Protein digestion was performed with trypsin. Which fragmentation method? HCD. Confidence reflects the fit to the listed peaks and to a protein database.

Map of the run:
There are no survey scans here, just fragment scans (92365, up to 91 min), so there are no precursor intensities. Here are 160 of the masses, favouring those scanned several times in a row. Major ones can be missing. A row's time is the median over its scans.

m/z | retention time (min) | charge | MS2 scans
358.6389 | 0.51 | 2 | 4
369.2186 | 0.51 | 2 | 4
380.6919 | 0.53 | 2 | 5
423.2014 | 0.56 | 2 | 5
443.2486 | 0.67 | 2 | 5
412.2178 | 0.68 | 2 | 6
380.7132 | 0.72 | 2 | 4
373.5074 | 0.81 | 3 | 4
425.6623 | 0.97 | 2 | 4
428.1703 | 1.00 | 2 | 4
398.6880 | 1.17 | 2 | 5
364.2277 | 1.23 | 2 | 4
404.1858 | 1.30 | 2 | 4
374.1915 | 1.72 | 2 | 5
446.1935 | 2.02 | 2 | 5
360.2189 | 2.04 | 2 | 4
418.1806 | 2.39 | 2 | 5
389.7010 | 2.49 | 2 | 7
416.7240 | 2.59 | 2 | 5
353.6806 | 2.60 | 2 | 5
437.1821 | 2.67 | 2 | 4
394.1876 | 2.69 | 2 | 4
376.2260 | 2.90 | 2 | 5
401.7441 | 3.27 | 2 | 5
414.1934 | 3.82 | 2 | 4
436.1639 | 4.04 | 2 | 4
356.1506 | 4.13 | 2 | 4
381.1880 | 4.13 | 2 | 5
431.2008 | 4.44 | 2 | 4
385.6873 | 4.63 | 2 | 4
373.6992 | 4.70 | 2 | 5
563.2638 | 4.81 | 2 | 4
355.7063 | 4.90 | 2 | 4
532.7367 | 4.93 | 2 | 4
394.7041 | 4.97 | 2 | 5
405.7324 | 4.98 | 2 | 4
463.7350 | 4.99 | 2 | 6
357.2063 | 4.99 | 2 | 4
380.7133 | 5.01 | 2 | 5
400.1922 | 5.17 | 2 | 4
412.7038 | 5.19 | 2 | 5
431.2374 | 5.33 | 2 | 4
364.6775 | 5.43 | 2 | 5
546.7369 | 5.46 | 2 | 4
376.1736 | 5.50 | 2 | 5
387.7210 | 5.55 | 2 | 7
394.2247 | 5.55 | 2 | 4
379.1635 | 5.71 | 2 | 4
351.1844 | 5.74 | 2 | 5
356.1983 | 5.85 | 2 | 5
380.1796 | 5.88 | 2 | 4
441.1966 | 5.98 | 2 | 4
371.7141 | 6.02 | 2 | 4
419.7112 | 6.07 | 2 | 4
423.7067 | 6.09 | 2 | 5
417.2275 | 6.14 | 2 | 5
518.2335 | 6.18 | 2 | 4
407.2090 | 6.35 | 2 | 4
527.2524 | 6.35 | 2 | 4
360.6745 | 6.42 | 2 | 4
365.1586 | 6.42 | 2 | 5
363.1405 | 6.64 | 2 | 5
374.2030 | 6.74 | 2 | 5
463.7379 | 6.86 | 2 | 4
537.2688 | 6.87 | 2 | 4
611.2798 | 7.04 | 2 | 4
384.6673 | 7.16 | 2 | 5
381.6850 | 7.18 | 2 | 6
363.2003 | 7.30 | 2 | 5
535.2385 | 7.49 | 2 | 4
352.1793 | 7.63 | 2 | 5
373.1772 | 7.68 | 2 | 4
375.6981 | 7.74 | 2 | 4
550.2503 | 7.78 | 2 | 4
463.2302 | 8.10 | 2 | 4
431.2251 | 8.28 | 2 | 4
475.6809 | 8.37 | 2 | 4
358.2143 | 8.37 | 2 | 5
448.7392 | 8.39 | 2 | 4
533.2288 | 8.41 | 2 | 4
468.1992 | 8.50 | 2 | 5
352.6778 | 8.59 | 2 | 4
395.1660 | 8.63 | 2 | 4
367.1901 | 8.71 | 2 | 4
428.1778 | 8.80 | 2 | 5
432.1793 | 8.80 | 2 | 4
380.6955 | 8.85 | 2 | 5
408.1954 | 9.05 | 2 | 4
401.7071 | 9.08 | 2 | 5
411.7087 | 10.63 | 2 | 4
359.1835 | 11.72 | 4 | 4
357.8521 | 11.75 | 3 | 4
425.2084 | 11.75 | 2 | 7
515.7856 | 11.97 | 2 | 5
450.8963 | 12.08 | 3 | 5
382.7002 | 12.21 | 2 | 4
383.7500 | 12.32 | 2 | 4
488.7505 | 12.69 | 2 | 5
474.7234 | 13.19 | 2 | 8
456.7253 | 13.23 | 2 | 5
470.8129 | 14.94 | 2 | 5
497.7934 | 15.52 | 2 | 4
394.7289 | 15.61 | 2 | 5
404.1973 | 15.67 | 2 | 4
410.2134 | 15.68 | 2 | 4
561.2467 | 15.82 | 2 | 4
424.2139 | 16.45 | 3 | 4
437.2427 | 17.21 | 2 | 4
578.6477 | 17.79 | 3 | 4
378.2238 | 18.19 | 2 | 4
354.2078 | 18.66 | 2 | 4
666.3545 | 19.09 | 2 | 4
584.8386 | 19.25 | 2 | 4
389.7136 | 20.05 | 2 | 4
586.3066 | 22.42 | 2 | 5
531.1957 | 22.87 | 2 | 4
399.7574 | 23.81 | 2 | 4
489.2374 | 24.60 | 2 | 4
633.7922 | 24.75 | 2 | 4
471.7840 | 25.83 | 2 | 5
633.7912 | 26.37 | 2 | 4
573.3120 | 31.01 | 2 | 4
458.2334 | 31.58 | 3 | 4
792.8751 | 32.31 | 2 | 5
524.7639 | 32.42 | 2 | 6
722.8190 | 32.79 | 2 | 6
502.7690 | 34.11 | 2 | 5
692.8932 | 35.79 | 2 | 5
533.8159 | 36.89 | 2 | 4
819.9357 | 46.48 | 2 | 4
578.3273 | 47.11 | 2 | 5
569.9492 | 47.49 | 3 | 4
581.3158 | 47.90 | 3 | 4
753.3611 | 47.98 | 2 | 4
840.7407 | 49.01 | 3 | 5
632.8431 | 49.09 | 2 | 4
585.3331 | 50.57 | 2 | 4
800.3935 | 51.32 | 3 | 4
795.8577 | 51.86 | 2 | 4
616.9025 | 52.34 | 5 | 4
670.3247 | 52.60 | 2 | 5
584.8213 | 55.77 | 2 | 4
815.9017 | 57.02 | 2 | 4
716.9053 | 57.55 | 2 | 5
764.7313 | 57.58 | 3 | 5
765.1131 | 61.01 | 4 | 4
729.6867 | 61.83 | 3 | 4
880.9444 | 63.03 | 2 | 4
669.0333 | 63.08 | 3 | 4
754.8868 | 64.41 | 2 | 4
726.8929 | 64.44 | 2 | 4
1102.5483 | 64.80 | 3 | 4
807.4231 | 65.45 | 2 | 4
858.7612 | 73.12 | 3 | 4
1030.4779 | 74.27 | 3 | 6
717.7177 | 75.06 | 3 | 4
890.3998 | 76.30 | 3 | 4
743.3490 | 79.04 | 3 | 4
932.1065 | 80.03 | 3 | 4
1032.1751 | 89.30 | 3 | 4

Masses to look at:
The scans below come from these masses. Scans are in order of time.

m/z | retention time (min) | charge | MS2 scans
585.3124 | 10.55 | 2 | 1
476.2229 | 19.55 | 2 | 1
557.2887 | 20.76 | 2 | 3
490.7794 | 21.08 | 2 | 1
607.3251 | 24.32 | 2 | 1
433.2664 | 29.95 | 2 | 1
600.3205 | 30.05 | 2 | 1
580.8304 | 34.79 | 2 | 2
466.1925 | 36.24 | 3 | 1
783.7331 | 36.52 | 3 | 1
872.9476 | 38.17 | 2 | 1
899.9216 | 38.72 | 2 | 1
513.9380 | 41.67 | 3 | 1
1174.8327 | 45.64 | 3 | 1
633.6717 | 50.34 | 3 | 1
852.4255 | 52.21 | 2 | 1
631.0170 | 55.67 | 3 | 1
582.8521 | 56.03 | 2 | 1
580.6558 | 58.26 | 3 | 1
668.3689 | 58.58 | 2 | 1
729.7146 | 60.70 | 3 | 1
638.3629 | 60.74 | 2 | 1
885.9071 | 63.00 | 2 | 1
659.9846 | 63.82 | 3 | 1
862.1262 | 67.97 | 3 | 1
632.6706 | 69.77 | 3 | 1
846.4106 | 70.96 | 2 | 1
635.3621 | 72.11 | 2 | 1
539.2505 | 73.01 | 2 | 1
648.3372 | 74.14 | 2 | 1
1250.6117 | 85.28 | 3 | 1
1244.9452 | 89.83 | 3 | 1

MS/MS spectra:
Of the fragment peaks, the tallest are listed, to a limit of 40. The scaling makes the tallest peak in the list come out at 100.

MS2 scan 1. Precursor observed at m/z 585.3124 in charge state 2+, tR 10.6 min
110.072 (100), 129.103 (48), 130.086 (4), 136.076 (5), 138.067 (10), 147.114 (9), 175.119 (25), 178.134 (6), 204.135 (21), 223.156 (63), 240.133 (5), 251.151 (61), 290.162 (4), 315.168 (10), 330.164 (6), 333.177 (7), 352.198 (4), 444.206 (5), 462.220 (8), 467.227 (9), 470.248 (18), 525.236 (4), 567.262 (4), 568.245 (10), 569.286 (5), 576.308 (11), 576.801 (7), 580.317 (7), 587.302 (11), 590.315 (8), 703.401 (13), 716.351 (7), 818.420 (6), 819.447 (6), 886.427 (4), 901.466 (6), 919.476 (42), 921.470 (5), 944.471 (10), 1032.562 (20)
Assignments: imm. H (110.072), y1-H2O (129.103), y1-NH3 (130.086), y1 (147.114), y2 (204.135), a2 (223.156), b2 (251.151), y3-H2O (315.168), LTD internal (330.164), y3 (333.177), b3 (352.198), y4-H2O (444.206), y4 (462.220), b4 (467.227), parent-H2O^2 (576.308), parent-NH3^2 (576.801), b5 (580.317), y5 (590.315), y6 (703.401), y7 (818.420), b7-H2O (819.447), y8-H2O (901.466), y8 (919.476), y9 (1032.562)
Interpretation: HLTDLKEEGK
P(correct): 85%
Runners-up: HITDLKEEGK (15%)
The sequence fits with Ile and with Leu.

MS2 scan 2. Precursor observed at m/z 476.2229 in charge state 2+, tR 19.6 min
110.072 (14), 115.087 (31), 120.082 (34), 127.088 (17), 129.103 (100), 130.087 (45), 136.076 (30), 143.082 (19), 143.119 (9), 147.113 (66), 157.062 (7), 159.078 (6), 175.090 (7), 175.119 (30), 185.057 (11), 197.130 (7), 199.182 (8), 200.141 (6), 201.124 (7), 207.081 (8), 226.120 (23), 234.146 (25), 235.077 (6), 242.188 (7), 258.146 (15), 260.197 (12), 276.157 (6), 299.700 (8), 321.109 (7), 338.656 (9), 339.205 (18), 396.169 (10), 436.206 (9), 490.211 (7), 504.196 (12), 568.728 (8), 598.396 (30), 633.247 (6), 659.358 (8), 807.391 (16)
Assignments: none
Interpretation: none found

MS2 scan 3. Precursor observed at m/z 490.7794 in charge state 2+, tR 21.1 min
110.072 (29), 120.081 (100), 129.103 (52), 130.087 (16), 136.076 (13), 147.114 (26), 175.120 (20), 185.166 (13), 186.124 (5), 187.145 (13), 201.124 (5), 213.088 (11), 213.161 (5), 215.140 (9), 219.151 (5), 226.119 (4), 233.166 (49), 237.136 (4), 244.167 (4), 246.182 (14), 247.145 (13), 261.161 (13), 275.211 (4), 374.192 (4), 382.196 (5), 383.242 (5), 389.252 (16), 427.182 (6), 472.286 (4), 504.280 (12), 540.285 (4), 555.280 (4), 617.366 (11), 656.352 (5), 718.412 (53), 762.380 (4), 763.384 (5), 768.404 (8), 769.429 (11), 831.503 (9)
Assignments: imm. H (110.072), y1 (175.120), a2 (185.166), b2 (213.161), y4 (540.285), y6 (768.404)
Interpretation: LVDIHEVR
P(correct): 90%

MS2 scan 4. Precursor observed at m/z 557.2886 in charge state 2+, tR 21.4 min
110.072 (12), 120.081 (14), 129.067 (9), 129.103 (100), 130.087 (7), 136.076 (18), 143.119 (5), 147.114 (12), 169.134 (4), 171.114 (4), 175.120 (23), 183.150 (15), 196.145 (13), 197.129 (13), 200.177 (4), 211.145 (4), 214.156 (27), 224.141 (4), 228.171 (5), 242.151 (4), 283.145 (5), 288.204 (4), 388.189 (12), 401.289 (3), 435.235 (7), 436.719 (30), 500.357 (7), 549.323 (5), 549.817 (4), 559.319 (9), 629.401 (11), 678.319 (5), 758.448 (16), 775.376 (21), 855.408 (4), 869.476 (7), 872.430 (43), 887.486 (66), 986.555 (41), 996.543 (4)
Assignments: imm. Y (136.076), y1 (175.120), a2 (214.156), b2-H2O (224.141), b2 (242.151), y6^2 (388.189), y3 (435.235), y7^2 (436.719), y5 (678.319), y6 (775.376), y7-NH3 (855.408), y7 (872.430)
Interpretation: QIPPNEPYR
P(correct): 99%

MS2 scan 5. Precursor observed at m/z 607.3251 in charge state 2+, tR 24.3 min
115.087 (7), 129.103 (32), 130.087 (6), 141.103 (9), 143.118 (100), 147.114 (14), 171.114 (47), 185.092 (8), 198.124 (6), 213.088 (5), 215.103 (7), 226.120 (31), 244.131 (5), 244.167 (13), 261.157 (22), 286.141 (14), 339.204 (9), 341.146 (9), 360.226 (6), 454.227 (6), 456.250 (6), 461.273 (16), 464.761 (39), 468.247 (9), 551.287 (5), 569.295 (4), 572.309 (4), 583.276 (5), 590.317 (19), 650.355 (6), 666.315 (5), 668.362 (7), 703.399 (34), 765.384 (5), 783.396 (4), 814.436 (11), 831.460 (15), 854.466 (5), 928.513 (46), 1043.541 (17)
Assignments: y1-H2O (129.103), y1-NH3 (130.087), a2 (143.118), y1 (147.114), b2 (171.114), DP-CO internal (185.092), PQ-CO internal (198.124), DP internal (213.088), VD internal (215.103), PQ internal (226.120), y2-NH3 (244.131), y2 (261.157), b3 (286.141), PQL internal (339.204), DPQ internal (341.146), y3 (360.226), y8-NH3^2 (456.250), y4 (461.273), y8^2 (464.761), PQLE internal (468.247), PQLET internal (569.295), y5-H2O (572.309), y5 (590.317), PQLETV internal (668.362), y6 (703.399), y7-NH3 (814.436), y7 (831.460), y8 (928.513), y9 (1043.541)
Interpretation: AVDPQLETVNK
P(correct): 99%

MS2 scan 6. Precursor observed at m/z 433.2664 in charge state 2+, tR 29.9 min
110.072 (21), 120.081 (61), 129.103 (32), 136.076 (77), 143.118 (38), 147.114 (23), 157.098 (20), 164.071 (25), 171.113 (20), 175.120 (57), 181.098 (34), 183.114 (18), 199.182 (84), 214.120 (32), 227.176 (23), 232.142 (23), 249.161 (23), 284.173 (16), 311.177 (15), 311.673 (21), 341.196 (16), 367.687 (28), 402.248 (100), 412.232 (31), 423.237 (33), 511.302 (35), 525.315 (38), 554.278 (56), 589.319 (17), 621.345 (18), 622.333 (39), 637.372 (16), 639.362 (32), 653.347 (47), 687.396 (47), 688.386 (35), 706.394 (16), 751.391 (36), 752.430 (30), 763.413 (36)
Assignments: imm. H (110.072), y1-H2O (129.103), y1 (147.114), a2 (199.182), b2 (227.176), y2 (284.173), y6-NH3^2 (311.673), y3 (341.196), y4 (412.232), y5 (511.302), y6-NH3 (622.333), y6 (639.362)
Interpretation: LLQVAGHK
P(correct): 99%

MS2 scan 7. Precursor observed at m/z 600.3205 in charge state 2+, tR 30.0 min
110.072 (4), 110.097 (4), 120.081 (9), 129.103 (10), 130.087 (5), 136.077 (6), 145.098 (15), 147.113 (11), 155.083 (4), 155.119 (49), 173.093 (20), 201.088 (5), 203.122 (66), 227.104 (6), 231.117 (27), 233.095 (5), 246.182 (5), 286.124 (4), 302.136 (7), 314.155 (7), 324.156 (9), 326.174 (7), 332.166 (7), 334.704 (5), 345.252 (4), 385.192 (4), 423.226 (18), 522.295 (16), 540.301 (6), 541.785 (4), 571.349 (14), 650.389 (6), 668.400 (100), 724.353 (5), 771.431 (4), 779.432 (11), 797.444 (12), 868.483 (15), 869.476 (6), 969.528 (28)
Assignments: y1-H2O (129.103), y1-NH3 (130.087), TA-CO internal (145.098), y1 (147.113), TA-H2O internal (155.083), TA internal (173.093), AE internal (201.088), a2 (203.122), EP internal (227.104), b2 (231.117), MT internal (233.095), y2 (246.182), TAE internal (302.136), b3-H2O (314.155), EPP internal (324.156), PEV internal (326.174), b3 (332.166), y6^2 (334.704), y3 (345.252), b4-H2O (385.192), PPEV internal (423.226), PPEVV internal (522.295), y10-H2O^2 (541.785), y5 (571.349), y6-H2O (650.389), y6 (668.400), y7-H2O (779.432), y7 (797.444), y8 (868.483), y9 (969.528)
Interpretation: VMTAEPPEVVK
P(correct): 99%

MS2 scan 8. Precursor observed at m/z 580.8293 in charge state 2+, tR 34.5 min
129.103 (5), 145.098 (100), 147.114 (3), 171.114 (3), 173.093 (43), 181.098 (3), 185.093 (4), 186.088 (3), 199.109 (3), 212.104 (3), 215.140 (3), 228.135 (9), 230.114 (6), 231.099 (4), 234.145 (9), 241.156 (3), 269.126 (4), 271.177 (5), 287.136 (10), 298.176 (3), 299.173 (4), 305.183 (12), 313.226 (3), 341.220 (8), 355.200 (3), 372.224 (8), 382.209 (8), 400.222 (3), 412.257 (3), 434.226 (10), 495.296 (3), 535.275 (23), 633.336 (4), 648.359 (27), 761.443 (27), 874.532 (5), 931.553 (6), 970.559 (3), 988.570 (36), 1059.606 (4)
Assignments: y1-H2O (129.103), a2 (145.098), y1 (147.114), GL internal (171.114), b2 (173.093), AGG internal (186.088), b3-H2O (212.104), LT internal (215.140), GGL internal (228.135), b3 (230.114), TE internal (231.099), y2 (234.145), b4-H2O (269.126), b4 (287.136), AGGL internal (299.173), y3 (305.183), GGLL internal (341.220), y7-H2O^2 (372.224), b5-H2O (382.209), b5 (400.222), y4 (434.226), b6-H2O (495.296), y5 (535.275), y6 (648.359), y7 (761.443), y8 (874.532), y9 (931.553), y10-H2O (970.559), y10 (988.570), y11 (1059.606)
Interpretation: TAGGLLLTEASK
P(correct): 99%

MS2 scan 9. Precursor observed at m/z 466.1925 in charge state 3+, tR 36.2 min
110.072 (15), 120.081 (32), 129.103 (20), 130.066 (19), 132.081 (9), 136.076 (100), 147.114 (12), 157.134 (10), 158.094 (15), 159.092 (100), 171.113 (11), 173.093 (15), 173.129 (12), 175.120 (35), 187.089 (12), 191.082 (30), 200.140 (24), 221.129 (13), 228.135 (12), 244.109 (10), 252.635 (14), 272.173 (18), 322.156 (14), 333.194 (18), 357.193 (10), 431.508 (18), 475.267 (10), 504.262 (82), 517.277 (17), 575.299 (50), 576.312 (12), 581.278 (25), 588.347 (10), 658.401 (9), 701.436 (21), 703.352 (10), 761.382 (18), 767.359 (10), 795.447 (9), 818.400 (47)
Assignments: none
Interpretation: none found

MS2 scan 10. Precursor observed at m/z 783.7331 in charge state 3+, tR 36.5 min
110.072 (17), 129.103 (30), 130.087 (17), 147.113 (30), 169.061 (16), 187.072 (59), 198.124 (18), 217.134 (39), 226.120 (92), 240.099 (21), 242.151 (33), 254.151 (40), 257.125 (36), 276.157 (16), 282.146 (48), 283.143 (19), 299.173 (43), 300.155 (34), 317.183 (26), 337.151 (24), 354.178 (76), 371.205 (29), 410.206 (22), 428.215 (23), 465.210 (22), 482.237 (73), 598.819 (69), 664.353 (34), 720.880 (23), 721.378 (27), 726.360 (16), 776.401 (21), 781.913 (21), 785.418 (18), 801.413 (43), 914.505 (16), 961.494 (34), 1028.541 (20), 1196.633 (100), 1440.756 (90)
Assignments: imm. H (110.072), y1-H2O (129.103), y1-NH3 (130.087), y1 (147.113), b2-H2O (169.061), b2 (187.072), QP-CO internal (198.124), QP internal (226.120), LQ internal (242.151), QQ internal (257.125), y2 (276.157), b3-H2O (282.146), PAN internal (283.143), GLQ internal (299.173), b3 (300.155), QPQ internal (354.178), b4-H2O (410.206), b4 (428.215), QPQQ internal (482.237), y11^2 (598.819), y6 (664.353), y13^2 (720.880), y13^2 iso1 (721.378), PQQQPF internal (726.360), y14-NH3^2 (776.401), y7 (801.413), y8 (914.505), y17^2 (961.494), y9 (1028.541), y11 (1196.633), y13 (1440.756)
Interpretation: EGLQPQQQPFPANLHTSTVEK
P(correct): 99%

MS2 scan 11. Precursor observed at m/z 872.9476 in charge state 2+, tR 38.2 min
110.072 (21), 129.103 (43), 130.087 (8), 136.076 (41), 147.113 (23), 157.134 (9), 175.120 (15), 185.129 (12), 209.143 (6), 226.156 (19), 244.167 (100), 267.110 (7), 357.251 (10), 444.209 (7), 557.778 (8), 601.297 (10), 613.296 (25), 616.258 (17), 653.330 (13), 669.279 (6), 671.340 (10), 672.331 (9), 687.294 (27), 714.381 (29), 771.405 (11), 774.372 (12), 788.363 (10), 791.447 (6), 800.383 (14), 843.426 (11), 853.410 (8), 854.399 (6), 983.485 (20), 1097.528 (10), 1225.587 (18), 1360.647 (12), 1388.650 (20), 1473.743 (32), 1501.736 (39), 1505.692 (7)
Assignments: y1-H2O (129.103), y1-NH3 (130.087), imm. Y (136.076), y1 (147.113), y2-H2O (226.156), y2 (244.167), y3 (357.251), b5 (601.297), b11^2 (613.296), b6 (714.381), b7 (771.405), b9 (983.485), b10 (1097.528), b11 (1225.587), a12 (1360.647), b12 (1388.650), a13 (1473.743), b13 (1501.736)
Interpretation: SDRELLGPDNQYLPK
P(correct): 99%

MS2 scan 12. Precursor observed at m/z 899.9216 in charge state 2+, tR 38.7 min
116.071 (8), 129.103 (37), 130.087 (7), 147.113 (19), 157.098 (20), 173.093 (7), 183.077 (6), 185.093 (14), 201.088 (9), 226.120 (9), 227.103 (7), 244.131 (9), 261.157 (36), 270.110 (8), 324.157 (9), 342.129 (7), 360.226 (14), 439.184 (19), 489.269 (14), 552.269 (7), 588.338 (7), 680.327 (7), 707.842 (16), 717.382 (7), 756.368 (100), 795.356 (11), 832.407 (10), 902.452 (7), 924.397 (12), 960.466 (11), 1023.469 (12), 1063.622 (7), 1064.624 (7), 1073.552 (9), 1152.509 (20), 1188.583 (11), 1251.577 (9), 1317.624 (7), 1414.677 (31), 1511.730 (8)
Assignments: y1-H2O (129.103), y1-NH3 (130.087), y1 (147.113), SP-CO internal (157.098), a2 (173.093), b2-H2O (183.077), SP internal (185.093), b2 (201.088), PE internal (227.103), y2-NH3 (244.131), y2 (261.157), b3-H2O (270.110), PPE internal (324.157), PED internal (342.129), y3 (360.226), PPED internal (439.184), y4 (489.269), PPEDI internal (552.269), y5 (588.338), PPEDIQ internal (680.327), y12^2 (707.842), y6 (717.382), y13^2 (756.368), y7 (832.407), y8 (960.466), y9 (1073.552), y10 (1188.583), y11 (1317.624), y12 (1414.677), y13 (1511.730)
Interpretation: EASPPEDIQDEVEVNK
P(correct): 99%

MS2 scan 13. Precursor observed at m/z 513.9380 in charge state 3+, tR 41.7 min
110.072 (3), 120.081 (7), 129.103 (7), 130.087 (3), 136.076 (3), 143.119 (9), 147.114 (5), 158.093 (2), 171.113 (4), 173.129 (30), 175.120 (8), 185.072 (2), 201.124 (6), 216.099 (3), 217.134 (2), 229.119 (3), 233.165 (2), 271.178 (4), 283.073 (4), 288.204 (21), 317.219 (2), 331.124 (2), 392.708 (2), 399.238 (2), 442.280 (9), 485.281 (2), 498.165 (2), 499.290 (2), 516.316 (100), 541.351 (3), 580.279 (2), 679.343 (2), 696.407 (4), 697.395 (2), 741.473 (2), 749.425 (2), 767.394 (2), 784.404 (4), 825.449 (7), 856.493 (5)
Assignments: imm. H (110.072), y1-NH3 (158.093), y1 (175.120), y7^2 (392.708), b3 (399.238), y7-NH3 (767.394), y7 (784.404)
Interpretation: LVWNDKNSHTLGR
P(correct): 35%

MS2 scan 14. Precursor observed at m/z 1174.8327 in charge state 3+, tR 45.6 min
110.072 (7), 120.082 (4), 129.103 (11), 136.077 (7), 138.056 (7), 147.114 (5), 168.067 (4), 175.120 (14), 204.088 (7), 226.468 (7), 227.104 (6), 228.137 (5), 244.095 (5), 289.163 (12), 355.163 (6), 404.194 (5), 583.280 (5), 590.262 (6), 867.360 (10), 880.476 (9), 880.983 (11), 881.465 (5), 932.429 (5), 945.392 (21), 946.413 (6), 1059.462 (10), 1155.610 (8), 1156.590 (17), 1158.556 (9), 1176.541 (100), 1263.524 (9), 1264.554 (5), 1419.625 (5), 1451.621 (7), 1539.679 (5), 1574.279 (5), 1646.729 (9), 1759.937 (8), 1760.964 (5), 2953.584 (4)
Assignments: imm. F (120.082), y1 (175.120), b3 (228.137), y2 (289.163), PEQ internal (355.163), y3 (404.194), y5 (590.262), y8 (945.392), y9 (1059.462), y11 (1263.524), y13 (1451.621), b15 (1646.729)
Interpretation: GAVSMNEDDVREDVEPEQASTGFNPEEADDNR
P(correct): 90%

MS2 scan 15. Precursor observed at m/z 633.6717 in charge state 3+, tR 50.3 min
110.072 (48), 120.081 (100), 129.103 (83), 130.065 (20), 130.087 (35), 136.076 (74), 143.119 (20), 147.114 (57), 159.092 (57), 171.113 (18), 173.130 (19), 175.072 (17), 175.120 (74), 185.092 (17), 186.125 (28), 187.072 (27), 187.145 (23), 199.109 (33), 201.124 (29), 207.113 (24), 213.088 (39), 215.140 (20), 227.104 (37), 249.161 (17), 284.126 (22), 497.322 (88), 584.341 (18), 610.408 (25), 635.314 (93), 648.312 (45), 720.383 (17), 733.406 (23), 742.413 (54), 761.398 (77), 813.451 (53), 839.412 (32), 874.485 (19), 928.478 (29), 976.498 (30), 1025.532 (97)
Assignments: imm. H (110.072), y1 (175.120), PDA internal (284.126), b6 (648.312), a7 (733.406), y6 (742.413), b7 (761.398), y7 (813.451), b8 (874.485), y8 (928.478), y9 (1025.532)
Interpretation: LPHGDQLIPDAPELVER
P(correct): 90%

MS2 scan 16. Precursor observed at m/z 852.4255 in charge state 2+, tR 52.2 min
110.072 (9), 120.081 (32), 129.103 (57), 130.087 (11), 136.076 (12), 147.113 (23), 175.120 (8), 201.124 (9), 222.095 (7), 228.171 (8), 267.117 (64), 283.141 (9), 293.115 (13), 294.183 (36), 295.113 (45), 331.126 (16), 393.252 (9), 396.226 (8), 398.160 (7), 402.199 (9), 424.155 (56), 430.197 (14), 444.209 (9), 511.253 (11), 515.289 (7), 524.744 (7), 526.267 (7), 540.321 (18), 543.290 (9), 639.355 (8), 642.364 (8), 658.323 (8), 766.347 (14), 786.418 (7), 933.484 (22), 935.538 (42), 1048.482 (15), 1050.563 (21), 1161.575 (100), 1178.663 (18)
Assignments: imm. Y (136.076), y1 (175.120), b2 (201.124), SGAD internal (331.126), b5 (444.209), y8 (933.484), y10 (1161.575)
Interpretation: ISGADVPMPYAANLER
P(correct): 90%
Probable co-eluting peptide: MYEVKDPNAIFVFK [z=2] - y1 (147.113), y2 (294.183), b2 (295.113), y3 (393.252), b3 (424.155), y4 (540.321), b6 (766.347), y8 (935.538), b9 (1048.482), y9 (1050.563), y10 (1178.663)

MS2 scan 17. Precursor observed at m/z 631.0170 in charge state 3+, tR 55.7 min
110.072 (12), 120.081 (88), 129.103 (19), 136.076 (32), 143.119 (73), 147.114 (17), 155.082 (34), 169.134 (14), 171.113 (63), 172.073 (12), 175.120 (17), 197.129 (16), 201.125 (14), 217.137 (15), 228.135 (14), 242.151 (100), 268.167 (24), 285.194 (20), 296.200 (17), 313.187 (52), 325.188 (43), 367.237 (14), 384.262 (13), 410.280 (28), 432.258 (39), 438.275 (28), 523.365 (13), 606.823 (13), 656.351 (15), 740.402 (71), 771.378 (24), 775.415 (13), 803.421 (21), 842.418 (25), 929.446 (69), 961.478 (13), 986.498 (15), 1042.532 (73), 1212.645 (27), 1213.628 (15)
Assignments: imm. H (110.072), a2 (143.119), PG internal (155.082), VP-CO internal (169.134), b2 (171.113), y1 (175.120), VP internal (197.129), LS internal (201.125), GLG internal (228.135), b3 (242.151), AVP internal (268.167), a4 (285.194), b4 (313.187), AVPG internal (325.188), VPGL internal (367.237), y4 (432.258), PGLGI internal (438.275), y12^2 (606.823), y15^2 (740.402), y7 (771.378), y8 (842.418), y9 (929.446), y10 (1042.532), y12 (1212.645)
Interpretation: GLAAVPGLGILSASHDGSIR
P(correct): 99%

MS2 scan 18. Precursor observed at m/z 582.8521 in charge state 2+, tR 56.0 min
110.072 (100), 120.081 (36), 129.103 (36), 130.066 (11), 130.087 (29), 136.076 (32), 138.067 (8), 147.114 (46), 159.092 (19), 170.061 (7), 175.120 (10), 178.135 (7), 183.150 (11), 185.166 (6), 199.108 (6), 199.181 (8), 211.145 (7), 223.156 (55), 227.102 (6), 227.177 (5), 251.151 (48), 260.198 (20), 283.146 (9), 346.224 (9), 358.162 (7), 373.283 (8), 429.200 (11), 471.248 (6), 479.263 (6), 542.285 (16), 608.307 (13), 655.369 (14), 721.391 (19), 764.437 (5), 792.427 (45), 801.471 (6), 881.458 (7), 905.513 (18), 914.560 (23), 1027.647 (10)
Assignments: imm. H (110.072), y1-H2O (129.103), y1-NH3 (130.087), y1 (147.114), LI-CO internal (199.181), a2 (223.156), LI internal (227.177), b2 (251.151), y2 (260.198), b3-H2O (346.224), IDE internal (358.162), y3 (373.283), DELA internal (429.200), LIDE internal (471.248), b4 (479.263), b5 (608.307), b6 (721.391), a7 (764.437), b7 (792.427), y7 (801.471), b8 (905.513), y8 (914.560), y9 (1027.647)
Interpretation: HLIDELALIK
P(correct): 99%

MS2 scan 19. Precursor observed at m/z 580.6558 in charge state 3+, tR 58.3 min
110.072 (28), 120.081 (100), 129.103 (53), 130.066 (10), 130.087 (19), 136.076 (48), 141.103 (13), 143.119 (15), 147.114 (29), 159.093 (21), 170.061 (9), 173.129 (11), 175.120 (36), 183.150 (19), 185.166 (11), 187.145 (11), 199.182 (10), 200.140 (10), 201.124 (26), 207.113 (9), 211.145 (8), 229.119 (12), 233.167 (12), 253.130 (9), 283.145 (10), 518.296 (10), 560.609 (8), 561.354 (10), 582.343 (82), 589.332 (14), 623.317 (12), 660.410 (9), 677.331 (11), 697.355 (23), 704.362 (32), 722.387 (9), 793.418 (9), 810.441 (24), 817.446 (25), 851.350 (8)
Assignments: y1-H2O (129.103), y1-NH3 (130.087), y1 (147.114), a2 (201.124), b2 (229.119), y5 (518.296), y6 (589.332), b6 (697.355), y7 (704.362), b7-NH3 (793.418), b7 (810.441), y8 (817.446)
Interpretation: DLKPENLLLDASGNLK
P(correct): 99%

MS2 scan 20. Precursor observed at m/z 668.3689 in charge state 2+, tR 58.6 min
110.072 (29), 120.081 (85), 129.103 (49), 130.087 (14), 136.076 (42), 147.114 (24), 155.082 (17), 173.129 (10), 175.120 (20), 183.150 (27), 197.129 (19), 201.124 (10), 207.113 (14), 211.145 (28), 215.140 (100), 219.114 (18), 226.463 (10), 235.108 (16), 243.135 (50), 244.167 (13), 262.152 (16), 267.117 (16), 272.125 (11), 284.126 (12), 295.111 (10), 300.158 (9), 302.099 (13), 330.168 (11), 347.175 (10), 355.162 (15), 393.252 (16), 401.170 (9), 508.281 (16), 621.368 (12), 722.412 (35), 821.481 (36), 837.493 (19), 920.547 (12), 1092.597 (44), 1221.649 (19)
Assignments: imm. F (120.081), y1-H2O (129.103), y1-NH3 (130.087), y1 (147.114), VT-CO internal (173.129), VT internal (201.124), a2 (215.140), b2 (243.135), GDV internal (272.125), b3 (300.158), EGD internal (302.099), TLD internal (330.168), y3 (393.252), EGDV internal (401.170), y4 (508.281), y5 (621.368), y6 (722.412), y7 (821.481), y8 (920.547), y10 (1092.597), y11 (1221.649)
Interpretation: IEGDVVTLDFVK via the M+1 peak
P(correct): 90%

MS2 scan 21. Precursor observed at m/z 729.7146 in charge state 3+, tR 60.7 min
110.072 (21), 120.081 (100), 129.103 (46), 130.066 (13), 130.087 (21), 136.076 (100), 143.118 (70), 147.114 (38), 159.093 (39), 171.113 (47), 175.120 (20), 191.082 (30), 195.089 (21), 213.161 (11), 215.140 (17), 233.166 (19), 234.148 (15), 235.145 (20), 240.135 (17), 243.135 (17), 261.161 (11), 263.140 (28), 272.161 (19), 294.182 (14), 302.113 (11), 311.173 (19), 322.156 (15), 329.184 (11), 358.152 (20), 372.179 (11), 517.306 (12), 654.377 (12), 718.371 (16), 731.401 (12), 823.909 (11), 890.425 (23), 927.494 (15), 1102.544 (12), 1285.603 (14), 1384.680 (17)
Assignments: imm. H (110.072), y1-H2O (129.103), y1-NH3 (130.087), imm. Y (136.076), a2 (143.118), y1 (147.114), b2 (171.113), IV internal (213.161), y2 (234.148), VY-CO internal (235.145), b3-H2O (240.135), VY internal (263.140), SAI internal (272.161), b4-H2O (311.173), b4 (329.184), y15^2 (823.909), y12 (1285.603), y13 (1384.680)
Interpretation: AVSAIVYVVDAADHDNLSISK
P(correct): 90%

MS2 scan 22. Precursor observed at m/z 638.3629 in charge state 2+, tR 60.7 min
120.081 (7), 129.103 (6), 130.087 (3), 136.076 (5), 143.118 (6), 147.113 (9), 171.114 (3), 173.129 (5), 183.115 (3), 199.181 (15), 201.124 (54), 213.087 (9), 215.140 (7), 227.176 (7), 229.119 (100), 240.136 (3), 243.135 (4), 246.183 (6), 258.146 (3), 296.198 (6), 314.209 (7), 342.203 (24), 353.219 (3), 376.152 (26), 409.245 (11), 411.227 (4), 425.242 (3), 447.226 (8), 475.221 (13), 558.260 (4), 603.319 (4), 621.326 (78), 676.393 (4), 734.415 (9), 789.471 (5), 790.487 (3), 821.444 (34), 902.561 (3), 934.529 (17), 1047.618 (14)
Assignments: y1-H2O (129.103), y1-NH3 (130.087), imm. Y (136.076), y1 (147.113), LL-CO internal (199.181), a2 (201.124), PD internal (213.087), EL-CO internal (215.140), LL internal (227.176), b2 (229.119), EL internal (243.135), y2 (246.183), a3 (314.209), b3 (342.203), PDY internal (376.152), y3 (409.245), y7^2 (411.227), PDYV internal (475.221), y5-H2O (603.319), y5 (621.326), y6 (734.415), y7 (821.444), y8 (934.529), y9 (1047.618)
Interpretation: VELLSIPDYVK
P(correct): 99%
Probable co-eluting peptide: GISLILSTEIVK [z=2] - b2 (171.114), b3 (258.146), y6 (676.393), y7 (789.471), y8 (902.561)

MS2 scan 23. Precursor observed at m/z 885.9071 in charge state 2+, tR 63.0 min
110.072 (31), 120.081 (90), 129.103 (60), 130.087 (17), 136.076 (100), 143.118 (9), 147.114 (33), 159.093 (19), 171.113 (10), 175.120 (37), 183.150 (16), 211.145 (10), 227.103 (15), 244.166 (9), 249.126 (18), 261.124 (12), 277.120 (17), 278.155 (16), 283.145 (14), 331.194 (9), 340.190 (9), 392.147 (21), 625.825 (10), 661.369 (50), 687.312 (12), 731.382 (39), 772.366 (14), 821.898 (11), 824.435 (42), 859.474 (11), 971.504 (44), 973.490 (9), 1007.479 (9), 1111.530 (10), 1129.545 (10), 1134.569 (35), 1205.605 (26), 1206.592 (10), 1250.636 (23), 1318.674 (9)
Assignments: imm. F (120.081), y1-H2O (129.103), y1-NH3 (130.087), imm. Y (136.076), GL-CO internal (143.118), y1 (147.114), GL internal (171.113), EP internal (227.103), a2 (249.126), PY internal (261.124), b2 (277.120), y2 (278.155), b3 (392.147), y11^2 (625.825), y7 (731.382), y8 (859.474), y9-NH3 (973.490), y11 (1250.636)
Interpretation: FEDEPYMKPGLADMK
P(correct): 99%

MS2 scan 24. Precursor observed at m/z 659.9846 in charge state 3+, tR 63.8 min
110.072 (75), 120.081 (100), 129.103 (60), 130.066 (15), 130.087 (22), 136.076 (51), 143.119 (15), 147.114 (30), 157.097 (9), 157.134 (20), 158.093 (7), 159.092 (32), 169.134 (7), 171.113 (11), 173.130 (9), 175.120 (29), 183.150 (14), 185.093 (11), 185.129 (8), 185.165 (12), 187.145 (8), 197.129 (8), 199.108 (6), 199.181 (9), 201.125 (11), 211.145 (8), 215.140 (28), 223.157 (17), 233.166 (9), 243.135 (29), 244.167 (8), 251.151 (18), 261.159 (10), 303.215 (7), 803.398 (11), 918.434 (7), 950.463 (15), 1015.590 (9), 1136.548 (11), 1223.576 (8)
Assignments: a2 (157.134), y1-NH3 (158.093), y1 (175.120), b2 (185.129), a3 (244.167), y2 (303.215)
Interpretation: ALSDGGITEDIMDELDKR
P(correct): 60%

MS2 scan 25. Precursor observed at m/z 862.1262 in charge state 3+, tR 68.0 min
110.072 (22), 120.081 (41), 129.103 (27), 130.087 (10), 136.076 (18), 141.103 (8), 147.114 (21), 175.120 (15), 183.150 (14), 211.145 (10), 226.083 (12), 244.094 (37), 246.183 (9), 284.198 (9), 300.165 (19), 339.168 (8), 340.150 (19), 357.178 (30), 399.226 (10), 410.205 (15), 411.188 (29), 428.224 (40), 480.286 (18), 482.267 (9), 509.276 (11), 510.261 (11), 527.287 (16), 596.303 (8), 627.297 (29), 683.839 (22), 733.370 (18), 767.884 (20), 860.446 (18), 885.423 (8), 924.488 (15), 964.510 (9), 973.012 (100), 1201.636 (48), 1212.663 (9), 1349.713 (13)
Assignments: imm. H (110.072), imm. F (120.081), y1-H2O (129.103), y1-NH3 (130.087), imm. Y (136.076), y1 (147.114), IP-CO internal (183.150), IP internal (211.145), b2-H2O (226.083), b2 (244.094), y2 (246.183), LAV internal (284.198), b3-H2O (339.168), b3-NH3 (340.150), b3 (357.178), DLAV internal (399.226), b4-H2O (410.205), b4-NH3 (411.188), y4 (480.286), b5-H2O (509.276), b5-NH3 (510.261), b5 (527.287), y16^2 (924.488), y17-NH3^2 (964.510), y17^2 (973.012), y10 (1212.663), y11 (1349.713)
Interpretation: QDLAVIPPNSTVHYEVELVSFVK
P(correct): 90%

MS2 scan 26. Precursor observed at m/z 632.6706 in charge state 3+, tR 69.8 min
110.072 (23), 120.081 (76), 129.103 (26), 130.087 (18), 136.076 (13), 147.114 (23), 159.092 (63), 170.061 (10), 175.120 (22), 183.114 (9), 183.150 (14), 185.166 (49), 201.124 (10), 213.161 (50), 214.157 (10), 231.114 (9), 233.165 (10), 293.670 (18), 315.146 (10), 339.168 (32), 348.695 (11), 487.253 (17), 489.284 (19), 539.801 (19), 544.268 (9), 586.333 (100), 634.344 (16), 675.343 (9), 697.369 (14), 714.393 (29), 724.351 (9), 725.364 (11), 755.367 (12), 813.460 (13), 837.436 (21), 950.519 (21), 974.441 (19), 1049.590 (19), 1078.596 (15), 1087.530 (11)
Assignments: imm. H (110.072), imm. F (120.081), y1-H2O (129.103), y1-NH3 (130.087), y1 (147.114), imm. W (159.092), y10^2 (539.801), b12^2 (697.369), y7 (755.367), y10 (1078.596)
Interpretation: AAWQIFTPLLHDIDAGK
P(correct): 90%
Probable co-eluting peptide: VLVLLDDFSIK [z=2] - b2 (213.161), y6 (724.351), y7 (837.436), y8 (950.519), y9 (1049.590)

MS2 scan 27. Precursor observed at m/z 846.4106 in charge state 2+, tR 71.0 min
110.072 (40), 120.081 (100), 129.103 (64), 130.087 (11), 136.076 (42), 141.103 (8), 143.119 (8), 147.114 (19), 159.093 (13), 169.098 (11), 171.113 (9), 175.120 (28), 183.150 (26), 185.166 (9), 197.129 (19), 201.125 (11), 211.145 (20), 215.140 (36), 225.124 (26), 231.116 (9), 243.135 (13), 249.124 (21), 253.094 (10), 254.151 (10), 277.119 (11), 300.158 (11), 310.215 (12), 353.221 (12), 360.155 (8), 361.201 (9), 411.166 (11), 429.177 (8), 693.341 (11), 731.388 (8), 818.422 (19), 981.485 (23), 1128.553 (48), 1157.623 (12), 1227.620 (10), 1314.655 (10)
Assignments: imm. F (120.081), imm. Y (136.076), imm. W (159.093), y1 (175.120), SL internal (201.125), a2 (249.124), b2 (277.119), b3-H2O (360.155), y2 (361.201), y5 (731.388), y6 (818.422), y7 (981.485), y8 (1128.553), y9 (1227.620), y10 (1314.655)
Interpretation: EFTSVFYSLQEWR
P(correct): 99%

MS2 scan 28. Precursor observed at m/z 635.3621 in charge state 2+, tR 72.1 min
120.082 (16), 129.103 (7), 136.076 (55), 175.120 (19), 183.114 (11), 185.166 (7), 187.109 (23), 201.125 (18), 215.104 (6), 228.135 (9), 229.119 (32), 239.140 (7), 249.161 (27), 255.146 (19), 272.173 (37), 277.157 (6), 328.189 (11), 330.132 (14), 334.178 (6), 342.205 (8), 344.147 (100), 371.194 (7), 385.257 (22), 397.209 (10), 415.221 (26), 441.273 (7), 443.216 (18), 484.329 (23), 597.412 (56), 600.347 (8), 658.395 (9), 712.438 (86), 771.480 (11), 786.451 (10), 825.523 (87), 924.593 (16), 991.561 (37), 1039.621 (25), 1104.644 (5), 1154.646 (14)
Assignments: y1 (175.120), b2-H2O (239.140), b3 (371.194), y5 (600.347), y7 (786.451)
Interpretation: [Acetyl]-TLNLSVLTPNR
P(correct): 85%
Probable co-eluting peptide: LDDVIDLVIPR [z=2] - b2 (229.119), y2 (272.173), b3 (344.147), y3 (385.257), b4 (443.216), y5 (597.412), y6 (712.438), y7 (825.523), y8 (924.593), y9 (1039.621), y10 (1154.646)

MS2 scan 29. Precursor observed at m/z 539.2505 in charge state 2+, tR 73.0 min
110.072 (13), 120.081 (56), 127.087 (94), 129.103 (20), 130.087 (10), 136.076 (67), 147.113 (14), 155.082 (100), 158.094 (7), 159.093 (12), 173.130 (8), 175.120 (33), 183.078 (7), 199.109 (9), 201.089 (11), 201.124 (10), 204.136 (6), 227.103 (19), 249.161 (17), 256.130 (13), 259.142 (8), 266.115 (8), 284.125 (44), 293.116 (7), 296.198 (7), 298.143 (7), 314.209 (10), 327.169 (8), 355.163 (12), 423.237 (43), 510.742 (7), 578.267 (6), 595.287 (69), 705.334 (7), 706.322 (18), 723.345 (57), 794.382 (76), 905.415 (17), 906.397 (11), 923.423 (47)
Assignments: imm. F (120.081), a2 (127.087), b2 (155.082), y1-NH3 (158.094), y1 (175.120), EA-H2O internal (183.078), PE-CO internal (199.109), EA internal (201.089), PE internal (227.103), a3 (256.130), y2-NH3 (259.142), b3-H2O (266.115), b3 (284.125), PEA internal (298.143), a4 (327.169), b4 (355.163), y3 (423.237), y9^2 (510.742), y5 (595.287), y6-H2O (705.334), y6-NH3 (706.322), y6 (723.345), y7 (794.382), y8-H2O (905.415), y8-NH3 (906.397), y8 (923.423)
Interpretation: GPEAQGDFTR
P(correct): 99%

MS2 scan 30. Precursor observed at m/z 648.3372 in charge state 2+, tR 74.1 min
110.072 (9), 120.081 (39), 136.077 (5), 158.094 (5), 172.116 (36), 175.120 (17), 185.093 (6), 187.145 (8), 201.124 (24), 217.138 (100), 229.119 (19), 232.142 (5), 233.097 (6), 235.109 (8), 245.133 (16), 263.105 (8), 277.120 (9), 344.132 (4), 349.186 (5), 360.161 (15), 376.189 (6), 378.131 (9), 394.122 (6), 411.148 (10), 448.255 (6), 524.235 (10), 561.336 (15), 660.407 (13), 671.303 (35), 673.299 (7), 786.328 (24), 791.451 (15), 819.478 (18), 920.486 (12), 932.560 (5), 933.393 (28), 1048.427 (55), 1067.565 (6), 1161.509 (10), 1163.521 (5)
Assignments: imm. F (120.081), y1-NH3 (158.094), y1 (175.120), a2 (201.124), b2 (229.119), y3 (349.186), EMV internal (360.161), b3 (376.189), y4 (448.255), y5 (561.336), y6 (660.407), y7 (791.451), y8 (920.486), y9 (1067.565)
Interpretation: DLFEMVIVSSR
P(correct): 99%

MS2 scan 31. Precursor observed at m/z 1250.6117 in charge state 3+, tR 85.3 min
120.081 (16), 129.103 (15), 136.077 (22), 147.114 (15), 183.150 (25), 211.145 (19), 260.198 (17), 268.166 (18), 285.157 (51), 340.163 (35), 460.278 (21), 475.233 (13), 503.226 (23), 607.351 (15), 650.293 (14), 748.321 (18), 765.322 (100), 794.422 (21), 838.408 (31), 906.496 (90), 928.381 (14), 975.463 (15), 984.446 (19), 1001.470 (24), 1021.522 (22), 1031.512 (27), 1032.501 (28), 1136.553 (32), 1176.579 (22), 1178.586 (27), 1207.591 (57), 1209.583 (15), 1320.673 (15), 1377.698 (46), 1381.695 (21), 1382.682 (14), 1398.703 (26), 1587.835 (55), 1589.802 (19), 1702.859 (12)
Assignments: imm. F (120.081), y1-H2O (129.103), imm. Y (136.077), y1 (147.114), LP-CO internal (183.150), LP internal (211.145), y2 (260.198), GLP internal (268.166), b3 (285.157), PGGQ internal (340.163), y4 (460.278), PGGQY internal (503.226), y5 (607.351), PGGQYF internal (650.293), y15^2 (794.422), y8 (906.496), y9 (1021.522), y10 (1136.553), y22^2 (1176.579), y11 (1207.591), y12 (1320.673), y13 (1377.698), b14 (1398.703), y15 (1587.835), y16 (1702.859)
Interpretation: INGLPGVGEGNNLYPGGQYFDPLGLADDPTTFAELK
P(correct): 90%

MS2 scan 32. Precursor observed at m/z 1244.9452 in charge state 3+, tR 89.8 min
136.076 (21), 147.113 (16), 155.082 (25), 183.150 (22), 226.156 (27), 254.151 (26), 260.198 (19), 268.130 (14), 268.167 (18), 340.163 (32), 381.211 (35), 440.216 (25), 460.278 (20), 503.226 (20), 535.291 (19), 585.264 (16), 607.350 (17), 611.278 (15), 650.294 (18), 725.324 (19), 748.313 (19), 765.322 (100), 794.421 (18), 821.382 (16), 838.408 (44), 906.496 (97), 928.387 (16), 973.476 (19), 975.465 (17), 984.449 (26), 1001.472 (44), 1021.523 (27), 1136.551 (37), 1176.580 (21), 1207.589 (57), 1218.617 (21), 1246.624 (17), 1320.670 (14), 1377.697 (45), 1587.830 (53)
Assignments: imm. Y (136.076), y1 (147.113), PG internal (155.082), PGV internal (254.151), y2 (260.198), b3 (268.130), GLP internal (268.167), PGGQ internal (340.163), b4 (381.211), PGVGE internal (440.216), y4 (460.278), PGGQY internal (503.226), b6 (535.291), y5 (607.350), PGGQYF internal (650.294), y15^2 (794.421), y8 (906.496), b11-H2O (973.476), y9 (1021.523), y10 (1136.551), y22^2 (1176.580), y11 (1207.589), b13 (1218.617), y12 (1320.670), y13 (1377.697), y15 (1587.830)
Interpretation: IN[Ammonia-loss]GLPGVGEGNNLYPGGQYFDPLGLADDPTTFAELK
P(correct): 35%

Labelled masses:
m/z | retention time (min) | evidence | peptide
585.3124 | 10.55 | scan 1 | HLTDLKEEGK
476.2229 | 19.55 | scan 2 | unassigned
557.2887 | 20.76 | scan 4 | QIPPNEPYR
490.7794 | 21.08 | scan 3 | LVDIHEVR
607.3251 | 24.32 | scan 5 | AVDPQLETVNK
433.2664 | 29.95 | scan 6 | LLQVAGHK
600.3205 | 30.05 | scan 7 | VMTAEPPEVVK
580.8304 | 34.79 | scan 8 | TAGGLLLTEASK
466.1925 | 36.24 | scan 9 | unassigned
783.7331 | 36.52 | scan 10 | EGLQPQQQPFPANLHTSTVEK
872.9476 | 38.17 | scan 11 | SDRELLGPDNQYLPK
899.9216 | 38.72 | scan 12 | EASPPEDIQDEVEVNK
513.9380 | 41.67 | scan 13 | LVWNDKNSHTLGR (only a guess)
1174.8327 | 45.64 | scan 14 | GAVSMNEDDVREDVEPEQASTGFNPEEADDNR
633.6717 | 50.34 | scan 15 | LPHGDQLIPDAPELVER
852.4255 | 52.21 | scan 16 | ISGADVPMPYAANLER
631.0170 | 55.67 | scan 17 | GLAAVPGLGILSASHDGSIR
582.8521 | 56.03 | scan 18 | HLIDELALIK
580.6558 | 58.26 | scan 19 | DLKPENLLLDASGNLK
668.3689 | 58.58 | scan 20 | IEGDVVTLDFVK via the M+1 peak
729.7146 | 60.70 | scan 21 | AVSAIVYVVDAADHDNLSISK
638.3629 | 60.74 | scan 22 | VELLSIPDYVK
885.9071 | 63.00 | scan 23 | FEDEPYMKPGLADMK
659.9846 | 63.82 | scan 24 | ALSDGGITEDIMDELDKR (uncertain)
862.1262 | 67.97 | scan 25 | QDLAVIPPNSTVHYEVELVSFVK
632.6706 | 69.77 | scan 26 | AAWQIFTPLLHDIDAGK
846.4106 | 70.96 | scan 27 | EFTSVFYSLQEWR
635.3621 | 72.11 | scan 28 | [Acetyl]-TLNLSVLTPNR
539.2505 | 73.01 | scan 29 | GPEAQGDFTR
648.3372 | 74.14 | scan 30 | DLFEMVIVSSR
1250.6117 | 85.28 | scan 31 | INGLPGVGEGNNLYPGGQYFDPLGLADDPTTFAELK
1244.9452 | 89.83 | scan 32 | IN[Ammonia-loss]GLPGVGEGNNLYPGGQYFDPLGLADDPTTFAELK (only a guess)